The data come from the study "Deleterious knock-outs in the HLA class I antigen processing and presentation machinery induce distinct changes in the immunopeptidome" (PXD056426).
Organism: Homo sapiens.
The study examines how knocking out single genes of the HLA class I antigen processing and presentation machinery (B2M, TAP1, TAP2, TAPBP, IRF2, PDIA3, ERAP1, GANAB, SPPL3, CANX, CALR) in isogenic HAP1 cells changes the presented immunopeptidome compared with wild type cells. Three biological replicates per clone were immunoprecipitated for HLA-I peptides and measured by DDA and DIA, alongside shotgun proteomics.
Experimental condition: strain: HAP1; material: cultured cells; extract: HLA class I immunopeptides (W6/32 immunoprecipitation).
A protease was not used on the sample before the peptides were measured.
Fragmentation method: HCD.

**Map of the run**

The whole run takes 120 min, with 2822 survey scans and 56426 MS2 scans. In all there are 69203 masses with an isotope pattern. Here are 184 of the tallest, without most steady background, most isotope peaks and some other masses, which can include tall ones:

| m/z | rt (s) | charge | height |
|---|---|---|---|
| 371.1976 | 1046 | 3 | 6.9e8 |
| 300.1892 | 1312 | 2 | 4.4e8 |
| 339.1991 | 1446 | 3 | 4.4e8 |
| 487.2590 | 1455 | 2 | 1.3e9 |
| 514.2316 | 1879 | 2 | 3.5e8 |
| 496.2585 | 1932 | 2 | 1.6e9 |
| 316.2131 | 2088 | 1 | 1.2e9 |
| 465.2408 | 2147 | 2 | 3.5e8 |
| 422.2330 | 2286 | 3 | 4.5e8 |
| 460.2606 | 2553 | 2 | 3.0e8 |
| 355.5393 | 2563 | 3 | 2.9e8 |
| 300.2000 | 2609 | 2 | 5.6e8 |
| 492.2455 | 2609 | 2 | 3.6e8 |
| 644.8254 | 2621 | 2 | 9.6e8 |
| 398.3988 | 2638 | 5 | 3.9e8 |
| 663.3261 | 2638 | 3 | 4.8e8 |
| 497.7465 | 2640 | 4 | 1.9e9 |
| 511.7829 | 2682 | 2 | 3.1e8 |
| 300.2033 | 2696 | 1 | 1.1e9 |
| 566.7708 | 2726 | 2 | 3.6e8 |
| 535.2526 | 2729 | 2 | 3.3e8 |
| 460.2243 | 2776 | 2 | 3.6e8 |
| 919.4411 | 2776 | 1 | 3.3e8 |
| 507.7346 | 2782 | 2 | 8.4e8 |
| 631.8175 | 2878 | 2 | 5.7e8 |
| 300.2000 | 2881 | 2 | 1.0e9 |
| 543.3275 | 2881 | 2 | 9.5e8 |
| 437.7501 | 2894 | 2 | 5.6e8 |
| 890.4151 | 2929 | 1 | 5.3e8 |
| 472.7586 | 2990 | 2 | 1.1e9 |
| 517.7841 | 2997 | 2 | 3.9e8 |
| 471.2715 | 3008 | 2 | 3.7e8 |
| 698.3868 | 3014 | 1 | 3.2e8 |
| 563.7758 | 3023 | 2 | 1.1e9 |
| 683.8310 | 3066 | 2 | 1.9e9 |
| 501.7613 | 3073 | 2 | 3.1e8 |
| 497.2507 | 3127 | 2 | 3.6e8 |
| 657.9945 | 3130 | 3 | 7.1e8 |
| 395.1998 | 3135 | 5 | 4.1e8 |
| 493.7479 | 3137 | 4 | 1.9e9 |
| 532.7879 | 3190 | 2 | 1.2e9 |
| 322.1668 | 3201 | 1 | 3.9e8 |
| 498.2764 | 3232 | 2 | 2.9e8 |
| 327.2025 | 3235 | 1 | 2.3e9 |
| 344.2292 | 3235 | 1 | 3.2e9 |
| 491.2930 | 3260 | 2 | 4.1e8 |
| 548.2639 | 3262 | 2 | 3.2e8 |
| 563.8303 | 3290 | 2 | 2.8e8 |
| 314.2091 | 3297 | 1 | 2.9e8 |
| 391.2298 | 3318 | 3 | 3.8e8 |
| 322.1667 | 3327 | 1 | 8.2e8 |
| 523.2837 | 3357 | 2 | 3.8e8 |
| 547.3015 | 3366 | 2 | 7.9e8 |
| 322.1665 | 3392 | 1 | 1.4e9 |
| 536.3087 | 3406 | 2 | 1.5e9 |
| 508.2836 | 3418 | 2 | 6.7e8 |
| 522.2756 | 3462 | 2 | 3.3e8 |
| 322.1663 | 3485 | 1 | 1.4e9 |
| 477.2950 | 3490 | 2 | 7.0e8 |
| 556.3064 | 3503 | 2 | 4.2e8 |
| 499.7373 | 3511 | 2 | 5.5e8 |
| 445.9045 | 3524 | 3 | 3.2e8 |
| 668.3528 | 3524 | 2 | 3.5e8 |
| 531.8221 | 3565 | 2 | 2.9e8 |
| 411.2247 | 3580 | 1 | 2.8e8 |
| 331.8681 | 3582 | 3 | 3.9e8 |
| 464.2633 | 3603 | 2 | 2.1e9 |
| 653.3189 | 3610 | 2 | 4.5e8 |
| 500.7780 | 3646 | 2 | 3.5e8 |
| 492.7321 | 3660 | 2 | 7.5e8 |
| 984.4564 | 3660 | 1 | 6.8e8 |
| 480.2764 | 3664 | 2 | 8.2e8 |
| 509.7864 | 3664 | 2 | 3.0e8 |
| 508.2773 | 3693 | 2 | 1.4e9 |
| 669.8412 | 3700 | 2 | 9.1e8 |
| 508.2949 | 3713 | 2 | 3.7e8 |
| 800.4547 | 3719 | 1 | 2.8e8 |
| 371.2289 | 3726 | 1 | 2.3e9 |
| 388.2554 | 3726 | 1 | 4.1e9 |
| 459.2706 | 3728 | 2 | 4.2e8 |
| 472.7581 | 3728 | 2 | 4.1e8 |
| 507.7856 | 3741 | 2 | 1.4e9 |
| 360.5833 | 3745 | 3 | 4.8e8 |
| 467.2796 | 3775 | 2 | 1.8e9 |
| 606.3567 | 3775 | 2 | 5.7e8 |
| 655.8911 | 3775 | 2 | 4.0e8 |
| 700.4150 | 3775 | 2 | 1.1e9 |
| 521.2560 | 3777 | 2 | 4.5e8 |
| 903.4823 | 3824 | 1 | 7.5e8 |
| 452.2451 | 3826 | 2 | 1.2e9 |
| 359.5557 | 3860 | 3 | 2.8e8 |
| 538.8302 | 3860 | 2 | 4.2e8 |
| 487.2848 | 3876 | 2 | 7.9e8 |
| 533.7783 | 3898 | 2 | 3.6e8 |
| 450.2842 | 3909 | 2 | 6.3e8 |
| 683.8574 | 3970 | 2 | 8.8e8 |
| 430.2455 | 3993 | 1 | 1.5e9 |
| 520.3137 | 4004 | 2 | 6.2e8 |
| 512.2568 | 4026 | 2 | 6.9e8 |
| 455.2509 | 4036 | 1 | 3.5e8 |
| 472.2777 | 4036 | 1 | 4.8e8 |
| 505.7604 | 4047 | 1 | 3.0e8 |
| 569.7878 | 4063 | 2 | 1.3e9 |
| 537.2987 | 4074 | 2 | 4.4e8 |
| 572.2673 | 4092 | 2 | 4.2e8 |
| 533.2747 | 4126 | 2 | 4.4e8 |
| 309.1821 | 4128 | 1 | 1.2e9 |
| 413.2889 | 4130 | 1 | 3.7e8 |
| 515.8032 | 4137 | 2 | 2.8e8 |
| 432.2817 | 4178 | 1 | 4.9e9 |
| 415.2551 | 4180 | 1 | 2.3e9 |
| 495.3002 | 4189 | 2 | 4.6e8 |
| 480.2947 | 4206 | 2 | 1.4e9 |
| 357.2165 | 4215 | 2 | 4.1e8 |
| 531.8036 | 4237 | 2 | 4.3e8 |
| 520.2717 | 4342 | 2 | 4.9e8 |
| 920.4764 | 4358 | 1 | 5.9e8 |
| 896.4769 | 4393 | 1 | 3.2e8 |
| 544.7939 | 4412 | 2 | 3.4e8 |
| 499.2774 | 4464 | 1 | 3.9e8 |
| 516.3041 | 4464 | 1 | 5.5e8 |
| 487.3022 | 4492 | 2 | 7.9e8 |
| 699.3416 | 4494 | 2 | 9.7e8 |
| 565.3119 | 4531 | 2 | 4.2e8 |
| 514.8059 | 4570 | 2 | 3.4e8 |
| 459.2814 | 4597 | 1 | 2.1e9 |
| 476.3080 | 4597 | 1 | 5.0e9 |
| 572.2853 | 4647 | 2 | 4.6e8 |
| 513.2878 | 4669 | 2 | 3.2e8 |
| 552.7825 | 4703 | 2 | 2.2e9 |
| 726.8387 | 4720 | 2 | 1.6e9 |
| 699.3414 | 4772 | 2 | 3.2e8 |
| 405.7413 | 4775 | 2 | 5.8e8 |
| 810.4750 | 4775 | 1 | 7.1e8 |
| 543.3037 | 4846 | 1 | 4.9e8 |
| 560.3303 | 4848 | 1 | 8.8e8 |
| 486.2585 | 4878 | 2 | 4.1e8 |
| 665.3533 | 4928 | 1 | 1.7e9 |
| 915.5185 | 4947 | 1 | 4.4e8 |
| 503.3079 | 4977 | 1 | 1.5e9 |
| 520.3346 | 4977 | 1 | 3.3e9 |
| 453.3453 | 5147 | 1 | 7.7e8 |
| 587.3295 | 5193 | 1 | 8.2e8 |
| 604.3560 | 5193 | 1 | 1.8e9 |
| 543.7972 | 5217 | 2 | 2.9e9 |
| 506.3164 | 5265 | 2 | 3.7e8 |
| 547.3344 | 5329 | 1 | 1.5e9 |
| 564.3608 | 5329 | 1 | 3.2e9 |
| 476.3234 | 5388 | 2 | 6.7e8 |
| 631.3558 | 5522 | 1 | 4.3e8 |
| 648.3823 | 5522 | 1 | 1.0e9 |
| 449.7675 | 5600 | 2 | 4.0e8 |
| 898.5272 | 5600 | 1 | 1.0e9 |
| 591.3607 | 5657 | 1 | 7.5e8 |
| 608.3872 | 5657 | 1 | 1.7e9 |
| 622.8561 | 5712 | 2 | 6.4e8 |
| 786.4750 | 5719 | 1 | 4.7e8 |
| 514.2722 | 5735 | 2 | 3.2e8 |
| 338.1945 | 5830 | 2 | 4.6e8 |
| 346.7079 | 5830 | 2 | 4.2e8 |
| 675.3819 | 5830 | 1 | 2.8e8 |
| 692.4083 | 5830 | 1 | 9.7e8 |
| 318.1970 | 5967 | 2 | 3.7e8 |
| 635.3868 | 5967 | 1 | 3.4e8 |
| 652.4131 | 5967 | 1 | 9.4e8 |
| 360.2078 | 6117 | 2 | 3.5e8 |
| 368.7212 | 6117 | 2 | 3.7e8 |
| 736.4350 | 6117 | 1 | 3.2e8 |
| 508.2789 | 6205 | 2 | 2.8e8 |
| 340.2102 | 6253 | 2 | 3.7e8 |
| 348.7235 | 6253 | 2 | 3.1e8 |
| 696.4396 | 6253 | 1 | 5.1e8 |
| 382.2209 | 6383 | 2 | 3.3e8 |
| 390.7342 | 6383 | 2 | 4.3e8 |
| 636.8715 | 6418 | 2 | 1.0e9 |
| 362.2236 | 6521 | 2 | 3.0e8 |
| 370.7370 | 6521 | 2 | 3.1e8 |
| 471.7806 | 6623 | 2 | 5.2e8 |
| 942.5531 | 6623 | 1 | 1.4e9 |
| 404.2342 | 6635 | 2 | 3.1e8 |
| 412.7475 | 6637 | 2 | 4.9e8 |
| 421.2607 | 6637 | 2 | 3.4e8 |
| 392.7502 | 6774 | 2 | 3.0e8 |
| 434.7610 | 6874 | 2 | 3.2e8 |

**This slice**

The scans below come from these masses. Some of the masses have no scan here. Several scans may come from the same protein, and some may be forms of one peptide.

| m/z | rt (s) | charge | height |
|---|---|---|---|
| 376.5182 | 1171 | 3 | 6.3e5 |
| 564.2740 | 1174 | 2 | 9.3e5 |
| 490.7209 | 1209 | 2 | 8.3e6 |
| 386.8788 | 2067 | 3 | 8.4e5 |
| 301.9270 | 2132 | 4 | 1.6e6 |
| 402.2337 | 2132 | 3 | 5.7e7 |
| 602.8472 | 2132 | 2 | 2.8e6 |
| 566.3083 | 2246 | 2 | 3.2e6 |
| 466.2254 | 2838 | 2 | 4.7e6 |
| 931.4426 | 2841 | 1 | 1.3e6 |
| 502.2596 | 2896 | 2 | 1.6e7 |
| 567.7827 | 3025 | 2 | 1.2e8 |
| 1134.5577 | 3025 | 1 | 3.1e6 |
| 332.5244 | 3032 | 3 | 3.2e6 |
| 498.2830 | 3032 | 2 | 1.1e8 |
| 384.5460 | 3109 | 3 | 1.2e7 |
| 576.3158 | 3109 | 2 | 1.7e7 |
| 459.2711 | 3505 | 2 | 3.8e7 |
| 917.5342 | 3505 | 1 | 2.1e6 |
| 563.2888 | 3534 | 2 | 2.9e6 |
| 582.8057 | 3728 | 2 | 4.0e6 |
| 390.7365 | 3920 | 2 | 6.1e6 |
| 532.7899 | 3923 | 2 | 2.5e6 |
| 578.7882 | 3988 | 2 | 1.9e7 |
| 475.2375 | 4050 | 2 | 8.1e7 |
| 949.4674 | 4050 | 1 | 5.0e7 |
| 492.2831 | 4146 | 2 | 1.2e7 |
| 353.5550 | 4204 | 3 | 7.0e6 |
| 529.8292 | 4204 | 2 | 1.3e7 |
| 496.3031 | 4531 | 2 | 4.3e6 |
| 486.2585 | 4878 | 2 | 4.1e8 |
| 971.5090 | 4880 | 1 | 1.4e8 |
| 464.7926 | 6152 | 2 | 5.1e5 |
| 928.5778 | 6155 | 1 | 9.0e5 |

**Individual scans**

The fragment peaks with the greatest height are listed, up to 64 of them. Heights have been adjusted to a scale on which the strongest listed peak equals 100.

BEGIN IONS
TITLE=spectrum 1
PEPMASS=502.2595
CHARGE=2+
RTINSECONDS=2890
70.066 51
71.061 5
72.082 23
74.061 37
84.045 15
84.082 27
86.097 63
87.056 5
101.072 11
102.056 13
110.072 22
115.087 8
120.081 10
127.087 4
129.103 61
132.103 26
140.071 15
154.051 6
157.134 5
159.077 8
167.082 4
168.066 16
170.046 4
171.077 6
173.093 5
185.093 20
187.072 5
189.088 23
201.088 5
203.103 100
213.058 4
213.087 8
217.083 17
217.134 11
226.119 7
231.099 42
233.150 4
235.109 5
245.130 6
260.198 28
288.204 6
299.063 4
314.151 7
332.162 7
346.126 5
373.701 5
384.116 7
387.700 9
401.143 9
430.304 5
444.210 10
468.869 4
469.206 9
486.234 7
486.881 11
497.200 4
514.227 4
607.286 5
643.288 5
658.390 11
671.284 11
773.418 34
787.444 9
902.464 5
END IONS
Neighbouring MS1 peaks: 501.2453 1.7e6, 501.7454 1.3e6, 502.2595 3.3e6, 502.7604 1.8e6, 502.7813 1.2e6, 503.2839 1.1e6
Fragment matches:
- a1, 74.061
- immonium E-H2O, 84.045
- immonium K-NH3, 84.082
- immonium L/I, 86.097
- immonium N, 87.056
- immonium E, 102.056
- y1, 132.103
- a2, 203.103
- b2-H2O, 213.087
- b2, 231.099
- y2, 260.198
- b3, 346.126
- y4, 430.304
- y7, 658.390
- y8, 773.418
- y9, 902.464
Suggested sequence: TEDGGNGIKL, 0.99
Protein: Tyrosine-protein kinase JAK1 (JAK1, P23458)

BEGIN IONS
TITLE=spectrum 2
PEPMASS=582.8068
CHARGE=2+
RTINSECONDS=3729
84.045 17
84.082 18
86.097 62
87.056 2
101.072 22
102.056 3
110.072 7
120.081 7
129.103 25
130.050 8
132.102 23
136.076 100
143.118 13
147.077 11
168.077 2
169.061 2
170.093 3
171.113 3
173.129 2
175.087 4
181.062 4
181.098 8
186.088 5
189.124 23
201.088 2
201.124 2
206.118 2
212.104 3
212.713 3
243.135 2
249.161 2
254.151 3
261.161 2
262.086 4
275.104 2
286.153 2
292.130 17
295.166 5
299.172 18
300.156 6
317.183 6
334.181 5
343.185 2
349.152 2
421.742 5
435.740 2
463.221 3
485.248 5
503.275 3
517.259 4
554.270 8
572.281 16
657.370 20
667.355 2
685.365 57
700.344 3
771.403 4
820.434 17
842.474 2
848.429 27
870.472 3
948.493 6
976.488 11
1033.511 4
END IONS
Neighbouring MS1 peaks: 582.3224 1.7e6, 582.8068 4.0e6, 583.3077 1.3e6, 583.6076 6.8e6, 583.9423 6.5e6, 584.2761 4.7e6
Fragment matches:
- immonium E-H2O, 84.045
- immonium L/I, 86.097
- immonium Q, 101.072
- immonium E, 102.056
- y1, 132.102
- immonium Y, 136.076
- y2-H2O, 171.113
- int. SL-CO, 173.129
- int. QG, 186.088
- y2, 189.124
- int. EA, 201.088
- int. SL, 201.124
- b2, 286.153
- int. YQ, 292.130
- y3-H2O, 299.172
- y3-NH3, 300.156
- y3, 317.183
- b7-H2O²⁺, 334.181
- b7²⁺, 343.185
- int. YQG, 349.152
- y4-NH3, 463.221
- b5, 485.248
- b10²⁺, 517.259
- b6-H2O, 554.270
- b6, 572.281
- a7, 657.370
- b7-H2O, 667.355
- b7, 685.365
- a8, 820.434
- b8, 848.429
- a9, 948.493
- b9, 976.488
- b10, 1033.511
Suggested sequence: REAGASLYQGL, 0.99
Protein: Piezo-type mechanosensitive ion channel component 1 (PIEZO1, Q92508)

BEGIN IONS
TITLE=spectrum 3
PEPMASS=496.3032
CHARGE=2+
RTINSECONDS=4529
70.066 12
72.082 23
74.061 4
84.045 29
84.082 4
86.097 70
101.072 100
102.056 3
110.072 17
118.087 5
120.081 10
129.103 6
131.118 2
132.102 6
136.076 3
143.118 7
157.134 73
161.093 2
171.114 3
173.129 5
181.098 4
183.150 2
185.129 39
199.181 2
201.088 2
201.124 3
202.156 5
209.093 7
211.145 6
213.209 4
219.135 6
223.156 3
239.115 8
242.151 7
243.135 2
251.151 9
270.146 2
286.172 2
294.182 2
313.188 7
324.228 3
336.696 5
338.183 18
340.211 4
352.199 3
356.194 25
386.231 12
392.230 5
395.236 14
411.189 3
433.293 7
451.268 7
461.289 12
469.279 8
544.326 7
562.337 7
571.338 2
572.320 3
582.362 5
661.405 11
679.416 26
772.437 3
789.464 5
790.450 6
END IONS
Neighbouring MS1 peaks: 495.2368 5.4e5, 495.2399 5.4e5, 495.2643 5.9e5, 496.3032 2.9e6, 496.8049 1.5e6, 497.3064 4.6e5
Fragment matches:
- immonium P, 70.066
- immonium V, 72.082
- immonium T, 74.061
- immonium Q-NH3, 84.045
- immonium L/I, 86.097
- immonium Q, 101.072
- immonium H, 110.072
- y1, 118.087
- a2, 157.134
- int. PL-CO, 183.150
- b2, 185.129
- y2-H2O, 201.124
- int. PL, 211.145
- y2, 219.135
- int. LH-CO, 223.156
- int. HT, 239.115
- int. LQ, 242.151
- int. LH, 251.151
- b3, 313.188
- int. PLL, 324.228
- y3-H2O, 338.183
- y6²⁺, 340.211
- int. LHT, 352.199
- y3, 356.194
- b4-H2O, 392.230
- y7-H2O²⁺, 395.236
- y4-H2O, 451.268
- int. PLLH, 461.289
- y4, 469.279
- int. PLLHT, 562.337
- y5, 582.362
- y6-H2O, 661.405
- y6, 679.416
- y7-H2O, 789.464
- y7-NH3, 790.450
Suggested sequence: ALQPLLHTV, 0.99
Protein: Interleukin-17 receptor D (IL17RD, Q8NFM7)

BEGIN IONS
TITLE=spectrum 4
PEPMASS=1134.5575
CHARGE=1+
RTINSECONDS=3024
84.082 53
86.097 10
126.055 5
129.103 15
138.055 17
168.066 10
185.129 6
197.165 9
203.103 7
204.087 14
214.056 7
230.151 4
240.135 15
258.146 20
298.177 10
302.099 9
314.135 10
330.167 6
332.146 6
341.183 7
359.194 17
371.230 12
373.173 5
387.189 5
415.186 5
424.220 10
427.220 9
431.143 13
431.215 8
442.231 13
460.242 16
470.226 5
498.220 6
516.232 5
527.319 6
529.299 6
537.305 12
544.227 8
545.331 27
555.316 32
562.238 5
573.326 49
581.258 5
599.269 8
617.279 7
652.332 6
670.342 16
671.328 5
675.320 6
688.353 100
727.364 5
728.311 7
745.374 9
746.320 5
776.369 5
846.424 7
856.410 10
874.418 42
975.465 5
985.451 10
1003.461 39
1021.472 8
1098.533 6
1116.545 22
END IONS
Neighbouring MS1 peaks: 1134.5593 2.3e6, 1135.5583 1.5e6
Fragment matches:
- immonium K-NH3, 84.082
- immonium L/I, 86.097
- int. TT, 203.103
- a2, 230.151
- b2, 258.146
- int. DGE, 302.099
- int. ETT-H2O, 314.135
- int. TID, 330.167
- int. ETT, 332.146
- b3, 359.194
- int. TIDG, 387.189
- int. IDGE, 415.186
- int. DGEE, 431.143
- int. TTID, 431.215
- b4, 460.242
- y5-H2O, 544.227
- a5, 545.331
- b5-H2O, 555.316
- y5, 562.238
- b5, 573.326
- b6-H2O, 670.342
- b6-NH3, 671.328
- y6, 675.320
- b6, 688.353
- b7-H2O, 727.364
- b7, 745.374
- y7, 776.369
- a8, 846.424
- b8-H2O, 856.410
- b8, 874.418
- a9, 975.465
- b9-H2O, 985.451
- b9, 1003.461
- precursor-H2O, 1116.545
Suggested sequence: KETTIDGEEL, 0.99
Protein: Kinesin-like protein KIF11 (KIF11, P52732)

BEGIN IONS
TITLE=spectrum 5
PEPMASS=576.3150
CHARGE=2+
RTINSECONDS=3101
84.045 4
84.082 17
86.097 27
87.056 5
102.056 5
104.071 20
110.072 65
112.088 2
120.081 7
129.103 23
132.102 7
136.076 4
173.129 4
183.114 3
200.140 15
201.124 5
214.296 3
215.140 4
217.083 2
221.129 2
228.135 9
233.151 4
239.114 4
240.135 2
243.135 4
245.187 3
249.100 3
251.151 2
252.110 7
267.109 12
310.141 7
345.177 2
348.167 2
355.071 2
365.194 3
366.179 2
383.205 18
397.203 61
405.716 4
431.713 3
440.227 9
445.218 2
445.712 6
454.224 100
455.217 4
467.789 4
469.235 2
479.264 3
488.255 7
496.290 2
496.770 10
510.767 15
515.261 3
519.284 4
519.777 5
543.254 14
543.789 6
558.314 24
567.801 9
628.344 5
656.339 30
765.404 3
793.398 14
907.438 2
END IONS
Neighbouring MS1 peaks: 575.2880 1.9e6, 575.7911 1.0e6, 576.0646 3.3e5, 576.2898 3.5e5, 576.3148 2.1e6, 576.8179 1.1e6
Fragment matches:
- immonium E-H2O, 84.045
- immonium L/I, 86.097
- immonium N, 87.056
- immonium E, 102.056
- immonium H, 110.072
- immonium R-NH3, 112.088
- y1, 132.102
- int. NL-CO, 200.140
- int. EL-CO, 215.140
- int. NL, 228.135
- y4-NH3²⁺, 240.135
- int. EL, 243.135
- y2, 245.187
- int. LH, 251.151
- int. HN, 252.110
- int. LHN, 365.194
- b6²⁺, 397.203
- b7-H2O²⁺, 445.218
- b7-NH3²⁺, 445.712
- b7²⁺, 454.224
- y4-NH3, 479.264
- y4, 496.290
- b8²⁺, 510.767
- a4, 515.261
- b4, 543.254
- precursor-NH3²⁺, 567.801
- a5, 628.344
- b5, 656.339
- a6, 765.404
- b6, 793.398
- b7, 907.438
Suggested sequence: REQELHNLL, 0.99
Protein: Kinesin-like protein KIF11 (KIF11, P52732)

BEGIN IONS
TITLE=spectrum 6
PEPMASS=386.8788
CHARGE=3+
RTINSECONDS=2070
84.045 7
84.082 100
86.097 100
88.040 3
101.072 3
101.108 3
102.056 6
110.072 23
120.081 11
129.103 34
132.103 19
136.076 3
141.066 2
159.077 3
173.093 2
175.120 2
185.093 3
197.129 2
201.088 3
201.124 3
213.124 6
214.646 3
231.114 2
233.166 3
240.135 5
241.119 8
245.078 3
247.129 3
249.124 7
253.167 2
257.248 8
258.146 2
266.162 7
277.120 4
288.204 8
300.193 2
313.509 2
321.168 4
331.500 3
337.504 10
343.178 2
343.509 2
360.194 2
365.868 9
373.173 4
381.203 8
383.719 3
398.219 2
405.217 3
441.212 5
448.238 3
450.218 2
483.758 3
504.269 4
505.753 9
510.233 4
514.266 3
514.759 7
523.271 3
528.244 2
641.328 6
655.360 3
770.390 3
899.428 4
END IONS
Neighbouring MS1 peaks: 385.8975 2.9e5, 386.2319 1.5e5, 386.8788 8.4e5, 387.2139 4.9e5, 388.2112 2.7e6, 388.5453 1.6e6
Fragment matches:
- immonium E-H2O, 84.045
- immonium K-NH3, 84.082
- immonium L/I, 86.097
- immonium D, 88.040
- a1, 101.108
- immonium E, 102.056
- immonium H, 110.072
- immonium F, 120.081
- y1, 132.103
- b2-H2O, 240.135
- b2-NH3, 241.119
- int. ED, 245.078
- y2, 247.129
- int. EF-CO, 249.124
- b2, 258.146
- int. HK, 266.162
- int. EF, 277.120
- y5²⁺, 321.168
- int. KED, 373.173
- precursor-NH3³⁺, 381.203
- b6-NH3²⁺, 383.719
- int. FLH, 398.219
- b3, 405.217
- b7-NH3²⁺, 448.238
- y4, 504.269
- b8-NH3²⁺, 505.753
- int. HKED, 510.233
- b8²⁺, 514.266
- y5, 641.328
- b5, 655.360
Suggested sequence: KEFLHKEDI, 0.99
Protein: Zinc finger protein 16 (ZNF16, P17020)

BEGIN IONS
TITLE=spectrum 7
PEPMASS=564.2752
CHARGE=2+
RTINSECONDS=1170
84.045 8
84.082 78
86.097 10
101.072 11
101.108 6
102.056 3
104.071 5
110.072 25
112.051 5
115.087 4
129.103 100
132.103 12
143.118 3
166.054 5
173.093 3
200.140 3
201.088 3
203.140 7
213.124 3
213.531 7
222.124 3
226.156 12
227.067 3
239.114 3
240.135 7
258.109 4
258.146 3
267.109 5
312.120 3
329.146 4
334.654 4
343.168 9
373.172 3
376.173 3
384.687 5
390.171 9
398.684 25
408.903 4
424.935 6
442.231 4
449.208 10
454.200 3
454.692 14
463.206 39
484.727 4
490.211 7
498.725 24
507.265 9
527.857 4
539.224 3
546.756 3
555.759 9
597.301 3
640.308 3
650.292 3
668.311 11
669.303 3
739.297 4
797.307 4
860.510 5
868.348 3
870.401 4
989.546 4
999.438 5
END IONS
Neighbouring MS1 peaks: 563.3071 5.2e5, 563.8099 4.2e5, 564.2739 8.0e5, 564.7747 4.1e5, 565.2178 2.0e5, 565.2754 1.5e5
Fragment matches:
- immonium E-H2O, 84.045
- immonium K-NH3, 84.082
- immonium L/I, 86.097
- immonium Q, 101.072
- a1, 101.108
- immonium E, 102.056
- immonium H, 110.072
- y1, 132.103
- y2, 203.140
- b2-H2O, 240.135
- b2, 258.146
- int. QEA, 329.146
- b6²⁺, 334.654
- b3, 373.172
- b7-NH3²⁺, 390.171
- b7²⁺, 398.684
- y4-H2O, 442.231
- b8-H2O²⁺, 454.200
- b8-NH3²⁺, 454.692
- b8²⁺, 463.206
- b9-NH3²⁺, 490.211
- b9²⁺, 498.725
- precursor-NH3²⁺, 555.759
- y5, 597.301
- b6-H2O, 650.292
- y8, 870.401
- y9, 999.438
Suggested sequence: KEDASHQEAL, 0.99
Protein: Rho guanine nucleotide exchange factor 40 (ARHGEF40, Q8TER5)

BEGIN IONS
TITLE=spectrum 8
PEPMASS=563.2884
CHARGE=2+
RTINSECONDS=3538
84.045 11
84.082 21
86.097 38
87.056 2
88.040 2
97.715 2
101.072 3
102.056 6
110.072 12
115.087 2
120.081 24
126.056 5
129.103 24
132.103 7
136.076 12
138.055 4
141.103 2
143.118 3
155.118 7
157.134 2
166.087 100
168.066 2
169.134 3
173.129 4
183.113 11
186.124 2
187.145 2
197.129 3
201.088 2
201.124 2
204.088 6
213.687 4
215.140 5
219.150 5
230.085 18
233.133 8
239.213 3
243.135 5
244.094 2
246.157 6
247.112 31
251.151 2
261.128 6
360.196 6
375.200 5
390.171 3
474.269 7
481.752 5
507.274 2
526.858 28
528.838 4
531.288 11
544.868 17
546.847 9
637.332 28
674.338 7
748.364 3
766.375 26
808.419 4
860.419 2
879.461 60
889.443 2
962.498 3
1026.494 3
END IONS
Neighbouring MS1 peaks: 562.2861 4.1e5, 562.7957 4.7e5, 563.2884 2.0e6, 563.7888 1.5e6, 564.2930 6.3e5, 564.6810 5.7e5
Fragment matches:
- immonium E-H2O, 84.045
- immonium L/I, 86.097
- immonium E, 102.056
- immonium Y, 136.076
- b2-CH4SO, 183.113
- y2, 246.157
- b2, 247.112
- b3, 360.196
- y3, 375.200
- int. M[Oxidation]LE, 390.171
- y4, 474.269
- precursor-CH4SO²⁺, 531.288
- y5, 637.332
- y6-H2O, 748.364
- y6, 766.375
- y7, 879.461
- y8-CH4SO, 962.498
- y8, 1026.494
Suggested sequence: VM[Oxidation]LEYVERA, 0.99
Protein: Cullin-2 (CUL2, Q13617)

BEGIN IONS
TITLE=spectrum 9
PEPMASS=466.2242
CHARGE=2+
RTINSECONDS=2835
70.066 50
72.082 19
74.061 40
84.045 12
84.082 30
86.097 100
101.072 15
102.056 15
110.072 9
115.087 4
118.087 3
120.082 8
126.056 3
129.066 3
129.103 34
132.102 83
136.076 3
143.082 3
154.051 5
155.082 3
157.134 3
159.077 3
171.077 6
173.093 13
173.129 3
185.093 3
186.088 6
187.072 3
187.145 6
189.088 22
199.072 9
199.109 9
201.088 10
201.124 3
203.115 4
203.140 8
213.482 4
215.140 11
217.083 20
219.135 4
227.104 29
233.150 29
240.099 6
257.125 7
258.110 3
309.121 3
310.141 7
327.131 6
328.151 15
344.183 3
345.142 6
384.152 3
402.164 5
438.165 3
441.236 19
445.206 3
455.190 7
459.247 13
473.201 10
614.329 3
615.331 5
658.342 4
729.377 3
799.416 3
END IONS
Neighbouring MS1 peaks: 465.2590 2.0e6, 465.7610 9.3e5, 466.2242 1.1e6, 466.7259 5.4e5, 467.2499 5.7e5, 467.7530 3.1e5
Fragment matches:
- immonium P, 70.066
- immonium T, 74.061
- immonium E-H2O, 84.045
- immonium L/I, 86.097
- immonium Q, 101.072
- immonium E, 102.056
- int. GA, 129.066
- y1, 132.102
- int. QG, 186.088
- a2, 189.088
- b2-H2O, 199.072
- int. PE-CO, 199.109
- y2-H2O, 215.140
- b2, 217.083
- int. PE, 227.104
- y2, 233.150
- int. EQ-H2O, 240.099
- int. QGA, 257.125
- int. EQ, 258.110
- int. PET-H2O, 310.141
- b3-H2O, 327.131
- int. PET, 328.151
- y3-H2O, 344.183
- b3, 345.142
- b4-H2O, 384.152
- b4, 402.164
- y4-H2O, 441.236
- a5, 445.206
- b5-H2O, 455.190
- y4, 459.247
- b5, 473.201
Suggested sequence: SEQGAPETL, 0.99
Protein: NF-kappa-B essential modulator (IKBKG, Q9Y6K9)

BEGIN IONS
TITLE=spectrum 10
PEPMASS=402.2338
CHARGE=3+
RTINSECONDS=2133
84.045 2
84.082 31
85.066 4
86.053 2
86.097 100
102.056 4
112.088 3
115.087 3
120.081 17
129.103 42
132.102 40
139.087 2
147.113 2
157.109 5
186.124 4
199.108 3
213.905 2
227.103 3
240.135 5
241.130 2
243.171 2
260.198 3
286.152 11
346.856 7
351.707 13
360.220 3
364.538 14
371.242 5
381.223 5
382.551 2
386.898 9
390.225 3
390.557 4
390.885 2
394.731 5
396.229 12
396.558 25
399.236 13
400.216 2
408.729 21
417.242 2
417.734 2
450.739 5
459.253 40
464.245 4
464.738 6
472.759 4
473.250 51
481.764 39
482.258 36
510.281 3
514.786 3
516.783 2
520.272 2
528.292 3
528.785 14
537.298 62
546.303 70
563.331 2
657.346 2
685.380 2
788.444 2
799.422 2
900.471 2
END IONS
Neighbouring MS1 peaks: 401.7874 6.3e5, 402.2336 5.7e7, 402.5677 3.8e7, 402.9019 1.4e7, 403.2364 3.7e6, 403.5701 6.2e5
Fragment matches:
- immonium E-H2O, 84.045
- immonium K-NH3, 84.082
- immonium L/I, 86.097
- immonium E, 102.056
- immonium R-NH3, 112.088
- immonium F, 120.081
- y1, 132.102
- y2-NH3, 243.171
- y2, 260.198
- b2, 286.152
- b5²⁺, 351.707
- a3, 371.242
- b3-H2O, 381.223
- precursor-H2O³⁺, 396.229
- precursor-NH3³⁺, 396.558
- b3, 399.236
- b6-NH3²⁺, 400.216
- b6²⁺, 408.729
- b7-H2O²⁺, 464.245
- b7-NH3²⁺, 464.738
- b7²⁺, 473.250
- b4-H2O, 528.292
- b8-NH3²⁺, 528.785
- b8²⁺, 537.298
- b4, 546.303
- b5-NH3, 685.380
- y6-H2O, 788.444
- b6-NH3, 799.422
Suggested sequence: REIFRNEKL, 0.99
Protein: DNA-directed RNA polymerases I and III subunit RPAC1 (POLR1C, O15160)

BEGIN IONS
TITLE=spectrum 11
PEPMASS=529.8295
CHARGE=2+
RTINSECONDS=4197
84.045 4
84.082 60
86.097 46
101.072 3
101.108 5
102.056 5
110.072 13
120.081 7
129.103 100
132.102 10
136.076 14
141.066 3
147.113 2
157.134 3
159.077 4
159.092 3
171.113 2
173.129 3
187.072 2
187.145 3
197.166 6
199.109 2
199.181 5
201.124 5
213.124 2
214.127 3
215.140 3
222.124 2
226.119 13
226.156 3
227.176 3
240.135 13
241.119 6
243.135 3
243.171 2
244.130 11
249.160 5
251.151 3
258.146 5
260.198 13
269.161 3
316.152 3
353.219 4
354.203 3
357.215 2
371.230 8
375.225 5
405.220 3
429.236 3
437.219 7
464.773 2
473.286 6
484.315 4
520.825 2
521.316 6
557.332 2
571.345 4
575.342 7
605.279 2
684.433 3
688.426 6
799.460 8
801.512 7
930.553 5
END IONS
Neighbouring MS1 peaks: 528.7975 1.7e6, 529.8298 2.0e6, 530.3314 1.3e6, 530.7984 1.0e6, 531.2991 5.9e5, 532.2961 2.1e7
Fragment matches:
- immonium E-H2O, 84.045
- immonium K-NH3, 84.082
- immonium L/I, 86.097
- a1, 101.108
- immonium E, 102.056
- y1, 132.102
- b2-H2O, 240.135
- b2-NH3, 241.119
- y2-NH3, 243.171
- b2, 258.146
- y2, 260.198
- int. SLD, 316.152
- b3-H2O, 353.219
- b3-NH3, 354.203
- y3-H2O, 357.215
- b3, 371.230
- y3, 375.225
- int. LSLD, 429.236
- b4, 484.315
- precursor-H2O²⁺, 520.825
- precursor-NH3²⁺, 521.316
- y5-H2O, 557.332
- b5, 571.345
- y5, 575.342
- b6, 684.433
- y6, 688.426
- b7, 799.460
- y7, 801.512
- y8, 930.553
Suggested sequence: KEILSLDKL, 0.99
Protein: Cyclin-G2 (CCNG2, Q16589)

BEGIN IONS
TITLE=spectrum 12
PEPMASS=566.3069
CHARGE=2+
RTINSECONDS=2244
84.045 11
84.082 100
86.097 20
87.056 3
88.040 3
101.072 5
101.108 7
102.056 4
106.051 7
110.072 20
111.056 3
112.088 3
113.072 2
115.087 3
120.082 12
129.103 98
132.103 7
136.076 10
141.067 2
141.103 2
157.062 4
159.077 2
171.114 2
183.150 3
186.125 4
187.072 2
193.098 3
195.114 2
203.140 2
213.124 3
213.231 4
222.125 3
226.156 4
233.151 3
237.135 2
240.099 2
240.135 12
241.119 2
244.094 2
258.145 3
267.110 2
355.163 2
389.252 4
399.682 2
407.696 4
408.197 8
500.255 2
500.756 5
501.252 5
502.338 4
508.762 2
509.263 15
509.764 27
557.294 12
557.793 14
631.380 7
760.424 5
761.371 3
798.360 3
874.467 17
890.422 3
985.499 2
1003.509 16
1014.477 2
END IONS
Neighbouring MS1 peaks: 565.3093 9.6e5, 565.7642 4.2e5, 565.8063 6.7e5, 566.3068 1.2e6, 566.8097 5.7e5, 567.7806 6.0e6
Fragment matches:
- immonium E-H2O, 84.045
- immonium K-NH3, 84.082
- immonium L/I, 86.097
- immonium N, 87.056
- a1, 101.108
- immonium E, 102.056
- immonium R-NH3, 112.088
- y1, 132.103
- b2-H2O, 240.135
- b2-NH3, 241.119
- b2, 258.145
- b3-NH3, 355.163
- y3, 389.252
- b8²⁺, 500.756
- y4, 502.338
- precursor-NH3²⁺, 557.793
- y5, 631.380
- y6, 760.424
- y7, 874.467
- y8-H2O, 985.499
- y8, 1003.509
Suggested sequence: KENEELTRI, 0.99
Protein: Transforming acidic coiled-coil-containing protein 3 (TACC3, Q9Y6A5)

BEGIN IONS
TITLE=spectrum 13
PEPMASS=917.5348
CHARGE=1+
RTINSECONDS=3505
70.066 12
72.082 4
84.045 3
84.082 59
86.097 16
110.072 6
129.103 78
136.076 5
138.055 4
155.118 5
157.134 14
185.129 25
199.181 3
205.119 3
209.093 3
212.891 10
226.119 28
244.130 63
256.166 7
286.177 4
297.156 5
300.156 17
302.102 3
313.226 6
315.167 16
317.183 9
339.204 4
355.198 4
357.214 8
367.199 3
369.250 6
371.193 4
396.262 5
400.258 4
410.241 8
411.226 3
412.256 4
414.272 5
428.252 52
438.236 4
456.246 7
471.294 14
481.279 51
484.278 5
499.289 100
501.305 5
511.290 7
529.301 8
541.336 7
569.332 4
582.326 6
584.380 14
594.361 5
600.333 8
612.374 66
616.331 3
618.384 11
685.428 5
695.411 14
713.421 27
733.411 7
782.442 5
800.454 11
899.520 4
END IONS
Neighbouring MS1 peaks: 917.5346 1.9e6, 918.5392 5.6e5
Fragment matches:
- immonium V, 72.082
- immonium K-NH3, 84.082
- immonium L/I, 86.097
- a2, 157.134
- b2, 185.129
- y2, 205.119
- int. DK, 244.130
- int. ALT, 286.177
- b3, 300.156
- int. KAL, 313.226
- int. DKA, 315.167
- int. LDK, 357.214
- a4, 400.258
- b4-H2O, 410.241
- b4-NH3, 411.226
- int. KALT, 414.272
- b4, 428.252
- a5, 471.294
- b5-H2O, 481.279
- b5, 499.289
- a6, 584.380
- b6-H2O, 594.361
- b6, 612.374
- y6, 618.384
- a7, 685.428
- b7-H2O, 695.411
- b7, 713.421
- y7, 733.411
- b8-H2O, 782.442
- b8, 800.454
- precursor-H2O, 899.520
Suggested sequence: ALDKALTSV, 0.99
Protein: Cullin-2 (CUL2, Q13617)

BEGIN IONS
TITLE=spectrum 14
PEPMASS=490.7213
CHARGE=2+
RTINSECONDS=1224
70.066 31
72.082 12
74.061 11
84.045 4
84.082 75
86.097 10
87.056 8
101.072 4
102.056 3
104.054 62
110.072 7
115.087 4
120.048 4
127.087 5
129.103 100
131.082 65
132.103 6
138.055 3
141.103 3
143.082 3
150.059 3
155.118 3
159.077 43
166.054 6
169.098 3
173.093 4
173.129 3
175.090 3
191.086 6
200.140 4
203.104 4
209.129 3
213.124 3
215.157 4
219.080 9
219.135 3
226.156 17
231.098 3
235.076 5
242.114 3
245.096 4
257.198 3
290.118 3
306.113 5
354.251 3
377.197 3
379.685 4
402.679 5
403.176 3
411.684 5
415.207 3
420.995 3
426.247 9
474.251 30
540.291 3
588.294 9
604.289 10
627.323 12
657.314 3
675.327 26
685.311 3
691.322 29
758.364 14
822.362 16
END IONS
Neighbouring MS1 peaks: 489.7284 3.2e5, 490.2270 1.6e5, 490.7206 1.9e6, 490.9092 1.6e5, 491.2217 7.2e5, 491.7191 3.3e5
Fragment matches:
- immonium P, 70.066
- immonium N, 87.056
- immonium M, 104.054
- a2, 131.082
- y1, 150.059
- b2, 159.077
- int. AM[Oxidation]-CO, 191.086
- int. AM[Oxidation], 219.080
- int. M[Oxidation]S, 235.076
- b3-CH4SO, 242.114
- b3, 306.113
- y3, 377.197
- y7-CH4SO²⁺, 379.685
- y7-H2O²⁺, 402.679
- y7-NH3²⁺, 403.176
- y7²⁺, 411.684
- y4, 474.251
- y5, 588.294
- y6-H2O, 657.314
- y6, 675.327
- y7-CH4SO, 758.364
- y7, 822.362
Suggested sequence: SAM[Oxidation]SNPRAM, 0.90
Protein: Ubiquilin-1 (UBQLN1, Q9UMX0) (or a close relative)

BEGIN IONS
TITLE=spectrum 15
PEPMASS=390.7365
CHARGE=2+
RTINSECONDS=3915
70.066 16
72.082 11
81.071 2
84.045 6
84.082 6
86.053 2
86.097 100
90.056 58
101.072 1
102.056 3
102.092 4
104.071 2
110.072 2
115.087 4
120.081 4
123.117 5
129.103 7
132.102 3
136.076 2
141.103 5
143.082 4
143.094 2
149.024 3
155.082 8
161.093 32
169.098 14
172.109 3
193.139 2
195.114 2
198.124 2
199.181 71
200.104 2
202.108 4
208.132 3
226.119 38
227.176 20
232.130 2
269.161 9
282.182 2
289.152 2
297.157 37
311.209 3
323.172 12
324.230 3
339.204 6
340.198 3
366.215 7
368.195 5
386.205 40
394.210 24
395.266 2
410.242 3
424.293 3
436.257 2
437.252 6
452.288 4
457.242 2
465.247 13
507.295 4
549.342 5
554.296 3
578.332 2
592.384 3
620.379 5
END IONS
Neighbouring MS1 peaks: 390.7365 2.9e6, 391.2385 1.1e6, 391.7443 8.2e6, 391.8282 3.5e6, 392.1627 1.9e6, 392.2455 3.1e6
Fragment matches:
- immonium P, 70.066
- immonium L/I, 86.097
- y1, 90.056
- int. PA-CO, 141.103
- y2-H2O, 143.082
- int. PG, 155.082
- y2, 161.093
- int. PA, 169.098
- a2, 199.181
- int. GAA, 200.104
- int. APG, 226.119
- b2, 227.176
- y3, 232.130
- int. LPA, 282.182
- y4, 289.152
- int. APGA, 297.157
- int. PAPG, 323.172
- b3, 324.230
- y5, 386.205
- int. PAPGA, 394.210
- b4, 395.266
- y6, 457.242
- int. PAPGAA, 465.247
- b6, 549.342
- y7, 554.296
- a7, 592.384
- b7, 620.379
Suggested sequence: LLPAPGAAA, 0.99
Protein: Tyrosine-protein kinase RYK (RYK, P34925)

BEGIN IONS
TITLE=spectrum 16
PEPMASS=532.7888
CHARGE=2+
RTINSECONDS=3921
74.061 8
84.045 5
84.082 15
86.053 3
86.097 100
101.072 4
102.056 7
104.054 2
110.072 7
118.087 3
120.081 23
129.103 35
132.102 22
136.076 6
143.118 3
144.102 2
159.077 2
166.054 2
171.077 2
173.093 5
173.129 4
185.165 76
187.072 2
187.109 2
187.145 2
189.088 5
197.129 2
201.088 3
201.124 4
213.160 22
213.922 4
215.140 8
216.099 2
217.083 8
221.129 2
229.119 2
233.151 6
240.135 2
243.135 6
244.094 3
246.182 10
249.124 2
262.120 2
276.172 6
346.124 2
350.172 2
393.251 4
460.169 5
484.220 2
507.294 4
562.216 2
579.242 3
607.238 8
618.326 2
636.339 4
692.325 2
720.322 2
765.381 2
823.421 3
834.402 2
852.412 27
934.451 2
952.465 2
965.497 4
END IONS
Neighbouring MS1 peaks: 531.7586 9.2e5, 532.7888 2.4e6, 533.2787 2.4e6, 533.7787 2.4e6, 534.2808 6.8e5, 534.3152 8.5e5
Fragment matches:
- immonium E-H2O, 84.045
- immonium K-NH3, 84.082
- immonium L/I, 86.097
- immonium E, 102.056
- y1, 118.087
- immonium F, 120.081
- int. LS-CO, 173.129
- a2, 185.165
- int. SE-CO, 189.088
- int. LS, 201.124
- b2, 213.160
- int. EN-CO, 216.099
- int. SE, 217.083
- int. EN, 244.094
- y2, 246.182
- int. NF, 262.120
- int. FK, 276.172
- int. SEE, 346.124
- y3, 393.251
- int. SEEN, 460.169
- y4, 507.294
- y5-H2O, 618.326
- y5, 636.339
- y6, 765.381
- y7-H2O, 834.402
- y7, 852.412
- y8, 965.497
Suggested sequence: VLSEENFKV, 0.99
Protein: Zinc finger CCCH-type antiviral protein 1 (ZC3HAV1, Q7Z2W4)

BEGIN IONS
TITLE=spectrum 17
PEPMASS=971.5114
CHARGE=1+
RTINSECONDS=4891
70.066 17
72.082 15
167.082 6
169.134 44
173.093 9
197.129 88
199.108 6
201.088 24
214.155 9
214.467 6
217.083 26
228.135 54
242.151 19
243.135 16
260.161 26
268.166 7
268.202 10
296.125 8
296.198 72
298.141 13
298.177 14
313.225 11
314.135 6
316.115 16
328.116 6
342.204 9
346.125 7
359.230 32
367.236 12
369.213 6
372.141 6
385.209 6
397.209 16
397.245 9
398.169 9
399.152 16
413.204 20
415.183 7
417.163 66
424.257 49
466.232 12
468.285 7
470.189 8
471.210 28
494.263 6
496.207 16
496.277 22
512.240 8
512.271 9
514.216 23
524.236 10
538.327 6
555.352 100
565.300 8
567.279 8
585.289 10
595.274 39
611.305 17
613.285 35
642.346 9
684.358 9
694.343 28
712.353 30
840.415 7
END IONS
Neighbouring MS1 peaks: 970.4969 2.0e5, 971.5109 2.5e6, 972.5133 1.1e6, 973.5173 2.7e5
Fragment matches:
- immonium P, 70.066
- immonium V, 72.082
- int. PV-CO, 169.134
- a2, 173.093
- int. PV, 197.129
- int. TP, 199.108
- b2, 201.088
- int. DT, 217.083
- int. VQ, 228.135
- y2-H2O, 242.151
- y2, 260.161
- int. DTP-H2O, 296.125
- int. PVV, 296.198
- int. TPV, 298.177
- int. DTP, 314.135
- b3, 316.115
- int. EDT-H2O, 328.116
- int. EDT, 346.125
- y3, 359.230
- int. TPVV, 397.245
- b4-H2O, 399.152
- int. DTPV, 413.204
- b4, 417.163
- int. PVVQ, 424.257
- b5-H2O, 496.207
- b5, 514.216
- y5-NH3, 538.327
- y5, 555.352
- a6, 585.289
- b6-H2O, 595.274
- b6, 613.285
- a7, 684.358
- b7-H2O, 694.343
- b7, 712.353
- b8, 840.415
Suggested sequence: AEDTPVVQL, 0.99
Protein: Transforming acidic coiled-coil-containing protein 3 (TACC3, Q9Y6A5)

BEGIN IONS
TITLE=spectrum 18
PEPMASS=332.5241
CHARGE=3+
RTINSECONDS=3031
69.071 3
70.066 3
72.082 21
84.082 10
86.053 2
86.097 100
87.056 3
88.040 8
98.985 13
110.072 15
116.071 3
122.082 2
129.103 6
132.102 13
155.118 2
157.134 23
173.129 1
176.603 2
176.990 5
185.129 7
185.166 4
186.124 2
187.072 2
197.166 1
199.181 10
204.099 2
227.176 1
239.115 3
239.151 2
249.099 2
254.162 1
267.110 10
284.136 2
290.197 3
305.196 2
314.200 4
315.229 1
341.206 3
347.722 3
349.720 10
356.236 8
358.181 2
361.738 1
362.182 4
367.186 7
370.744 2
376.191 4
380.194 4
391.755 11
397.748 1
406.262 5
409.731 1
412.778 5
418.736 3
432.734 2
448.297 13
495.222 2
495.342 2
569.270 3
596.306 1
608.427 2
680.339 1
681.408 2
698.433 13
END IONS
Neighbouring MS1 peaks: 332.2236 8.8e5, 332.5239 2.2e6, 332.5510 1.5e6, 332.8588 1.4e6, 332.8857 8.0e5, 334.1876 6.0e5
Fragment matches:
- immonium K-NH3, 84.082
- immonium L/I, 86.097
- immonium D, 88.040
- immonium H, 110.072
- y1, 132.102
- int. AL-CO, 157.134
- int. AL, 185.129
- int. GK, 186.124
- y2-H2O, 227.176
- a2, 239.115
- b2-H2O, 249.099
- b2, 267.110
- b3-H2O, 362.182
- b7-H2O²⁺, 367.186
- b7²⁺, 376.191
- b3, 380.194
- b8²⁺, 432.734
- b4, 495.222
- b6, 680.339
Suggested sequence: HEIDGKALL, 0.99
Protein: Polycomb protein SCMH1 (SCMH1, Q96GD3) (or a close relative)

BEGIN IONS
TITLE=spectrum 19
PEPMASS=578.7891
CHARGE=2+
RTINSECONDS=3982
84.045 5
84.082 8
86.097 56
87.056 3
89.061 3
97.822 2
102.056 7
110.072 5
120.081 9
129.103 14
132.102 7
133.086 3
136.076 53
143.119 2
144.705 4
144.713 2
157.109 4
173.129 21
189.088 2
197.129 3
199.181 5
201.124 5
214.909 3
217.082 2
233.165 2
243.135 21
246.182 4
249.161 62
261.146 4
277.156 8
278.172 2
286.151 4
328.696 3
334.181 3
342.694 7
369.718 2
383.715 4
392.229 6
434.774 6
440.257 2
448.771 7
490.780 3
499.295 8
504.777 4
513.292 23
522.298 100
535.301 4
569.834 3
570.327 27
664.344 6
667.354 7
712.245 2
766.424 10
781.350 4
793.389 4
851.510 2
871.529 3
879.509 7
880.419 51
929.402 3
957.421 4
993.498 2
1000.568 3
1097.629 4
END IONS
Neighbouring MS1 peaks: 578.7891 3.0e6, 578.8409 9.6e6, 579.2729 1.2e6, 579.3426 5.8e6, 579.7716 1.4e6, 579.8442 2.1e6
Fragment matches:
- immonium E-H2O, 84.045
- immonium L/I, 86.097
- immonium N, 87.056
- immonium E, 102.056
- immonium F, 120.081
- immonium Y, 136.076
- a2, 249.161
- b2, 277.156
- y4, 535.301
- y5, 664.344
- y6, 793.389
- y7, 880.419
- y8, 993.498
Suggested sequence: YISEENFRV, 0.99
Protein: Kinesin-like protein KIF11 (KIF11, P52732)

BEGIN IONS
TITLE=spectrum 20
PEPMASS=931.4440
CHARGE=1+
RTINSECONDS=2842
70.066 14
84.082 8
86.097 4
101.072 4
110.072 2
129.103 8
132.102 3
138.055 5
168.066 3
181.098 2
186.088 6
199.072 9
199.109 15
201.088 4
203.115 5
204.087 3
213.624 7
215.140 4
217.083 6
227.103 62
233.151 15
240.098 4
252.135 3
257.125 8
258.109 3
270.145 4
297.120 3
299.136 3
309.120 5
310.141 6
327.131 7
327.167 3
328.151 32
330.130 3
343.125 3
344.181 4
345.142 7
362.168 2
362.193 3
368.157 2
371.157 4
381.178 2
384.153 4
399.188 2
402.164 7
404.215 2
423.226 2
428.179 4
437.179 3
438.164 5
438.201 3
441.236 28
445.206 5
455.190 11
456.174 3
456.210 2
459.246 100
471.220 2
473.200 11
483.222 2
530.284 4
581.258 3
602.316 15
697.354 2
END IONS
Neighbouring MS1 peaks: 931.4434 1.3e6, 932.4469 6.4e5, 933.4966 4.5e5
Same neutral mass as scan 9, at another charge and at about the same time. Shared peaks include scan 9's b2, b3, b4, b5, y1, y2 and y4.
Fragment matches:
- immonium P, 70.066
- immonium L/I, 86.097
- immonium Q, 101.072
- y1, 132.102
- int. QG, 186.088
- int. PE-CO, 199.109
- y2-H2O, 215.140
- b2, 217.083
- int. PE, 227.103
- y2, 233.151
- int. EQ-H2O, 240.098
- int. QGA, 257.125
- int. EQ, 258.109
- int. PET-H2O, 310.141
- int. PET, 328.151
- y3-H2O, 344.181
- b3, 345.142
- y3, 362.193
- b4-H2O, 384.153
- int. APET, 399.188
- b4, 402.164
- y4-H2O, 441.236
- a5, 445.206
- b5-H2O, 455.190
- b5-NH3, 456.174
- y4, 459.246
- b5, 473.200
- y5, 530.284
- y7-H2O, 697.354
Suggested sequence: SEQGAPETL, 0.99
Protein: NF-kappa-B essential modulator (IKBKG, Q9Y6K9)

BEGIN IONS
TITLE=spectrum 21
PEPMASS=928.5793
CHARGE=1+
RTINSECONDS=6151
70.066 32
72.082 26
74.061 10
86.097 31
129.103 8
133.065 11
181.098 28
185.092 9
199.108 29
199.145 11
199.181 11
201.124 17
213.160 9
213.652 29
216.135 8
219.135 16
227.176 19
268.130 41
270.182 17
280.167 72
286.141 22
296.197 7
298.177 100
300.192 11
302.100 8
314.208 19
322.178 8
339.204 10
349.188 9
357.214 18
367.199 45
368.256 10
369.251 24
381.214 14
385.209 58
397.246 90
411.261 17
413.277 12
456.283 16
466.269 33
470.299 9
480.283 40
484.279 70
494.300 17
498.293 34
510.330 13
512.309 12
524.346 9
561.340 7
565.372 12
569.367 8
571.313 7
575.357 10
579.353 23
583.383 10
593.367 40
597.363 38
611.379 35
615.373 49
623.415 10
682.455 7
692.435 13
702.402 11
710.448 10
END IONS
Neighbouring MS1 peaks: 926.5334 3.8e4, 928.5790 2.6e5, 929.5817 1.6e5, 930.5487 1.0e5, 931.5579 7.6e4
Fragment matches:
- immonium P, 70.066
- immonium V, 72.082
- immonium T, 74.061
- immonium L/I, 86.097
- a2, 199.181
- y2-H2O, 201.124
- y2, 219.135
- b2, 227.176
- int. SPT-H2O, 268.130
- int. LSP-H2O, 280.167
- int. SPT, 286.141
- int. LSP, 298.177
- y3-H2O, 300.192
- b3, 314.208
- int. SPTV, 385.209
- int. PTVV, 397.246
- b4, 411.261
- int. PTVVS, 484.279
- b5-H2O, 494.300
- b5, 512.309
- a6, 583.383
- b6-H2O, 593.367
- y6-H2O, 597.363
- b6, 611.379
- y6, 615.373
- a7, 682.455
- b7-H2O, 692.435
- y7, 702.402
- b7, 710.448
Suggested sequence: ILSPTVVSI, 0.95
Protein: Kinesin-like protein KIF11 (KIF11, P52732)

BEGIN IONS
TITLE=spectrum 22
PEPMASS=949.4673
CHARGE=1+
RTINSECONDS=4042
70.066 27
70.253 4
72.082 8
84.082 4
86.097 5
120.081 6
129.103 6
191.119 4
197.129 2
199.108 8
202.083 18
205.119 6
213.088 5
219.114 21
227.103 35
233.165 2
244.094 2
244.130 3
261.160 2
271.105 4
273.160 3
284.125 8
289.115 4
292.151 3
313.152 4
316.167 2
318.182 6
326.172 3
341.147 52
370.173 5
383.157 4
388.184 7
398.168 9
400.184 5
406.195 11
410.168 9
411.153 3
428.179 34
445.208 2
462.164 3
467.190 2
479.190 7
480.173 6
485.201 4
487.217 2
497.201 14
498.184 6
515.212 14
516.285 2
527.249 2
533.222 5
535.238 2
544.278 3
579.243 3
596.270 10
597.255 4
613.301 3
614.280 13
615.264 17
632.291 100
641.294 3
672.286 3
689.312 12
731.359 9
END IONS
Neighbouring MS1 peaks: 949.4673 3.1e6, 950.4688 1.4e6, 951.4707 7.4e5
Fragment matches:
- immonium P, 70.066
- immonium V, 72.082
- immonium F, 120.081
- a2, 191.119
- int. VP, 197.129
- int. PE-CO, 199.108
- int. NS, 202.083
- y2, 205.119
- b2, 219.114
- int. PE, 227.103
- int. EN, 244.094
- int. NSS-H2O, 271.105
- int. NSS, 289.115
- y3, 292.151
- b3, 318.182
- int. VPE, 326.172
- int. PEN, 341.147
- y4-H2O, 388.184
- y4, 406.195
- int. PENS, 428.179
- int. PENSS, 515.212
- a5, 516.285
- y5, 535.238
- b5, 544.278
- y6-H2O, 614.280
- y6-NH3, 615.264
- y6, 632.291
- b6-NH3, 641.294
- y7, 731.359
Suggested sequence: FAVPENSSV, 0.99
Protein: Ubiquilin-1 (UBQLN1, Q9UMX0) (or a close relative)

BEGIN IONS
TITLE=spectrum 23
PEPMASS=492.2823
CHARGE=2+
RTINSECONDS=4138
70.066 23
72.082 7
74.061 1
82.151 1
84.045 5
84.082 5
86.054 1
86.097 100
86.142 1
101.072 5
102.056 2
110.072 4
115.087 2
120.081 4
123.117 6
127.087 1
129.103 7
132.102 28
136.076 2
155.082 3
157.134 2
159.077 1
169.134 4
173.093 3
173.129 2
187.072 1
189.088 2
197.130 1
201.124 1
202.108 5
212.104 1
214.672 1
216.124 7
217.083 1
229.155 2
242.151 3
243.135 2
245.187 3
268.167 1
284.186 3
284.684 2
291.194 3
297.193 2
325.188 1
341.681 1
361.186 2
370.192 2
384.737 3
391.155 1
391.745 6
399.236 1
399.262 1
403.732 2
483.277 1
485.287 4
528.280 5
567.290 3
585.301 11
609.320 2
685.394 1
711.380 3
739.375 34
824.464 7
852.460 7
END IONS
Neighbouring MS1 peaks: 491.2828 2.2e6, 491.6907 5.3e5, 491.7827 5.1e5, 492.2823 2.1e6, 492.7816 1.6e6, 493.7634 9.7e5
Fragment matches:
- immonium P, 70.066
- immonium E-H2O, 84.045
- immonium L/I, 86.097
- immonium E, 102.056
- int. GP-CO, 127.087
- y1, 132.102
- int. GP, 155.082
- int. EG-CO, 159.077
- int. EG, 187.072
- int. GPG, 212.104
- int. EL, 243.135
- y2, 245.187
- int. PGL, 268.167
- int. GPGL, 325.188
- b6²⁺, 341.681
- b7-H2O²⁺, 361.186
- b7²⁺, 370.192
- b3, 399.236
- y4, 399.262
- precursor-H2O²⁺, 483.277
- b4, 528.280
- b5-H2O, 567.290
- b5, 585.301
- a7, 711.380
- b7, 739.375
- a8, 824.464
- b8, 852.460
Suggested sequence: RELEGPGLL, 0.99
Protein: Rho guanine nucleotide exchange factor 40 (ARHGEF40, Q8TER5)

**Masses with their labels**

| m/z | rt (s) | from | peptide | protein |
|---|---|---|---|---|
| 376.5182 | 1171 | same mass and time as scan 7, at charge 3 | KEDASHQEAL | ARHGEF40 |
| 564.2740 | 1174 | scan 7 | KEDASHQEAL | ARHGEF40 |
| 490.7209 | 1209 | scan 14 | SAM[Oxidation]SNPRAM | UBQLN1 (or a close relative) |
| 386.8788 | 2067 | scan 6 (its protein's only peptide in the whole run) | KEFLHKEDI | ZNF16 (rests on one peptide) |
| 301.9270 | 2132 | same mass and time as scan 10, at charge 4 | REIFRNEKL | POLR1C |
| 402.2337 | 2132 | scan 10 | REIFRNEKL | POLR1C |
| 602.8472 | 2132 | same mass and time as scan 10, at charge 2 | REIFRNEKL | POLR1C |
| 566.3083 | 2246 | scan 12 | KENEELTRI | TACC3 |
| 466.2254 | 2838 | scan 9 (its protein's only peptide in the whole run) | SEQGAPETL | IKBKG (rests on one peptide) |
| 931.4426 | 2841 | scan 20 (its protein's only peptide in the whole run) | SEQGAPETL | IKBKG (rests on one peptide) |
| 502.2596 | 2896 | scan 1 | TEDGGNGIKL | JAK1 |
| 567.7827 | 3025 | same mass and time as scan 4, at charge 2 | KETTIDGEEL | KIF11 |
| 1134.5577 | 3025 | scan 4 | KETTIDGEEL | KIF11 |
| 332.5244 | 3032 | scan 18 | HEIDGKALL | SCMH1 (or a close relative) |
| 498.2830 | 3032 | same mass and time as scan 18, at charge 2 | HEIDGKALL | SCMH1 (or a close relative) |
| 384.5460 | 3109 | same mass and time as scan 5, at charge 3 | REQELHNLL | KIF11 |
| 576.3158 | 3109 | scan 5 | REQELHNLL | KIF11 |
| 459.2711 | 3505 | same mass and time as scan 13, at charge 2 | ALDKALTSV | CUL2 |
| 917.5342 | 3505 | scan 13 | ALDKALTSV | CUL2 |
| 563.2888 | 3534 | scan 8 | VM[Oxidation]LEYVERA | CUL2 |
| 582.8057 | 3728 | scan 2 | REAGASLYQGL | PIEZO1 |
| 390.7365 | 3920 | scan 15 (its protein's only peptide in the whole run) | LLPAPGAAA | RYK (rests on one peptide) |
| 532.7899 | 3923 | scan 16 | VLSEENFKV | ZC3HAV1 |
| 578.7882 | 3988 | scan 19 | YISEENFRV | KIF11 |
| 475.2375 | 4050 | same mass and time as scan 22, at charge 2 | FAVPENSSV | UBQLN1 (or a close relative) |
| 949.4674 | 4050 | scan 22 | FAVPENSSV | UBQLN1 (or a close relative) |
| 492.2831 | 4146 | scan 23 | RELEGPGLL | ARHGEF40 |
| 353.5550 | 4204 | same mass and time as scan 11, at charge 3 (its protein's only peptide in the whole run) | KEILSLDKL | CCNG2 (rests on one peptide) |
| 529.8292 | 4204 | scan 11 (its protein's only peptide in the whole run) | KEILSLDKL | CCNG2 (rests on one peptide) |
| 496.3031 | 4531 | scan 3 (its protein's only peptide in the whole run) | ALQPLLHTV | IL17RD (rests on one peptide) |
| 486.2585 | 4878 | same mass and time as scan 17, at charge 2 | AEDTPVVQL | TACC3 |
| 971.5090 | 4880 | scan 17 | AEDTPVVQL | TACC3 |
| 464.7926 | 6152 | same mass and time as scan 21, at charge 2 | ILSPTVVSI | KIF11 |
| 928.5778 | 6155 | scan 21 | ILSPTVVSI | KIF11 |

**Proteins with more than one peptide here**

- Scans 4, 5, 19 and 21: 4 peptides of Kinesin-like protein KIF11 (KIF11, P52732). These scans cover residues 246-255, 399-407, 639-647 and 840-848 of its 1056 residues.
- Scans 7 and 23: 2 peptides of Rho guanine nucleotide exchange factor 40 (ARHGEF40, Q8TER5). These scans cover residues 405-414 and 472-480 of its 1519 residues.
- Scans 8 and 13: 2 peptides of Cullin-2 (CUL2, Q13617). These scans cover residues 25-33 and 367-375 of its 745 residues.
- Scans 12 and 17: 2 peptides of Transforming acidic coiled-coil-containing protein 3 (TACC3, Q9Y6A5). These scans cover residues 469-477 and 819-827 of its 838 residues.
- Scans 14 and 22: 2 peptides of Ubiquilin-1 (UBQLN1, Q9UMX0). These scans cover residues 50-58 and 452-460 of its 589 residues. Each could also come from a close relative.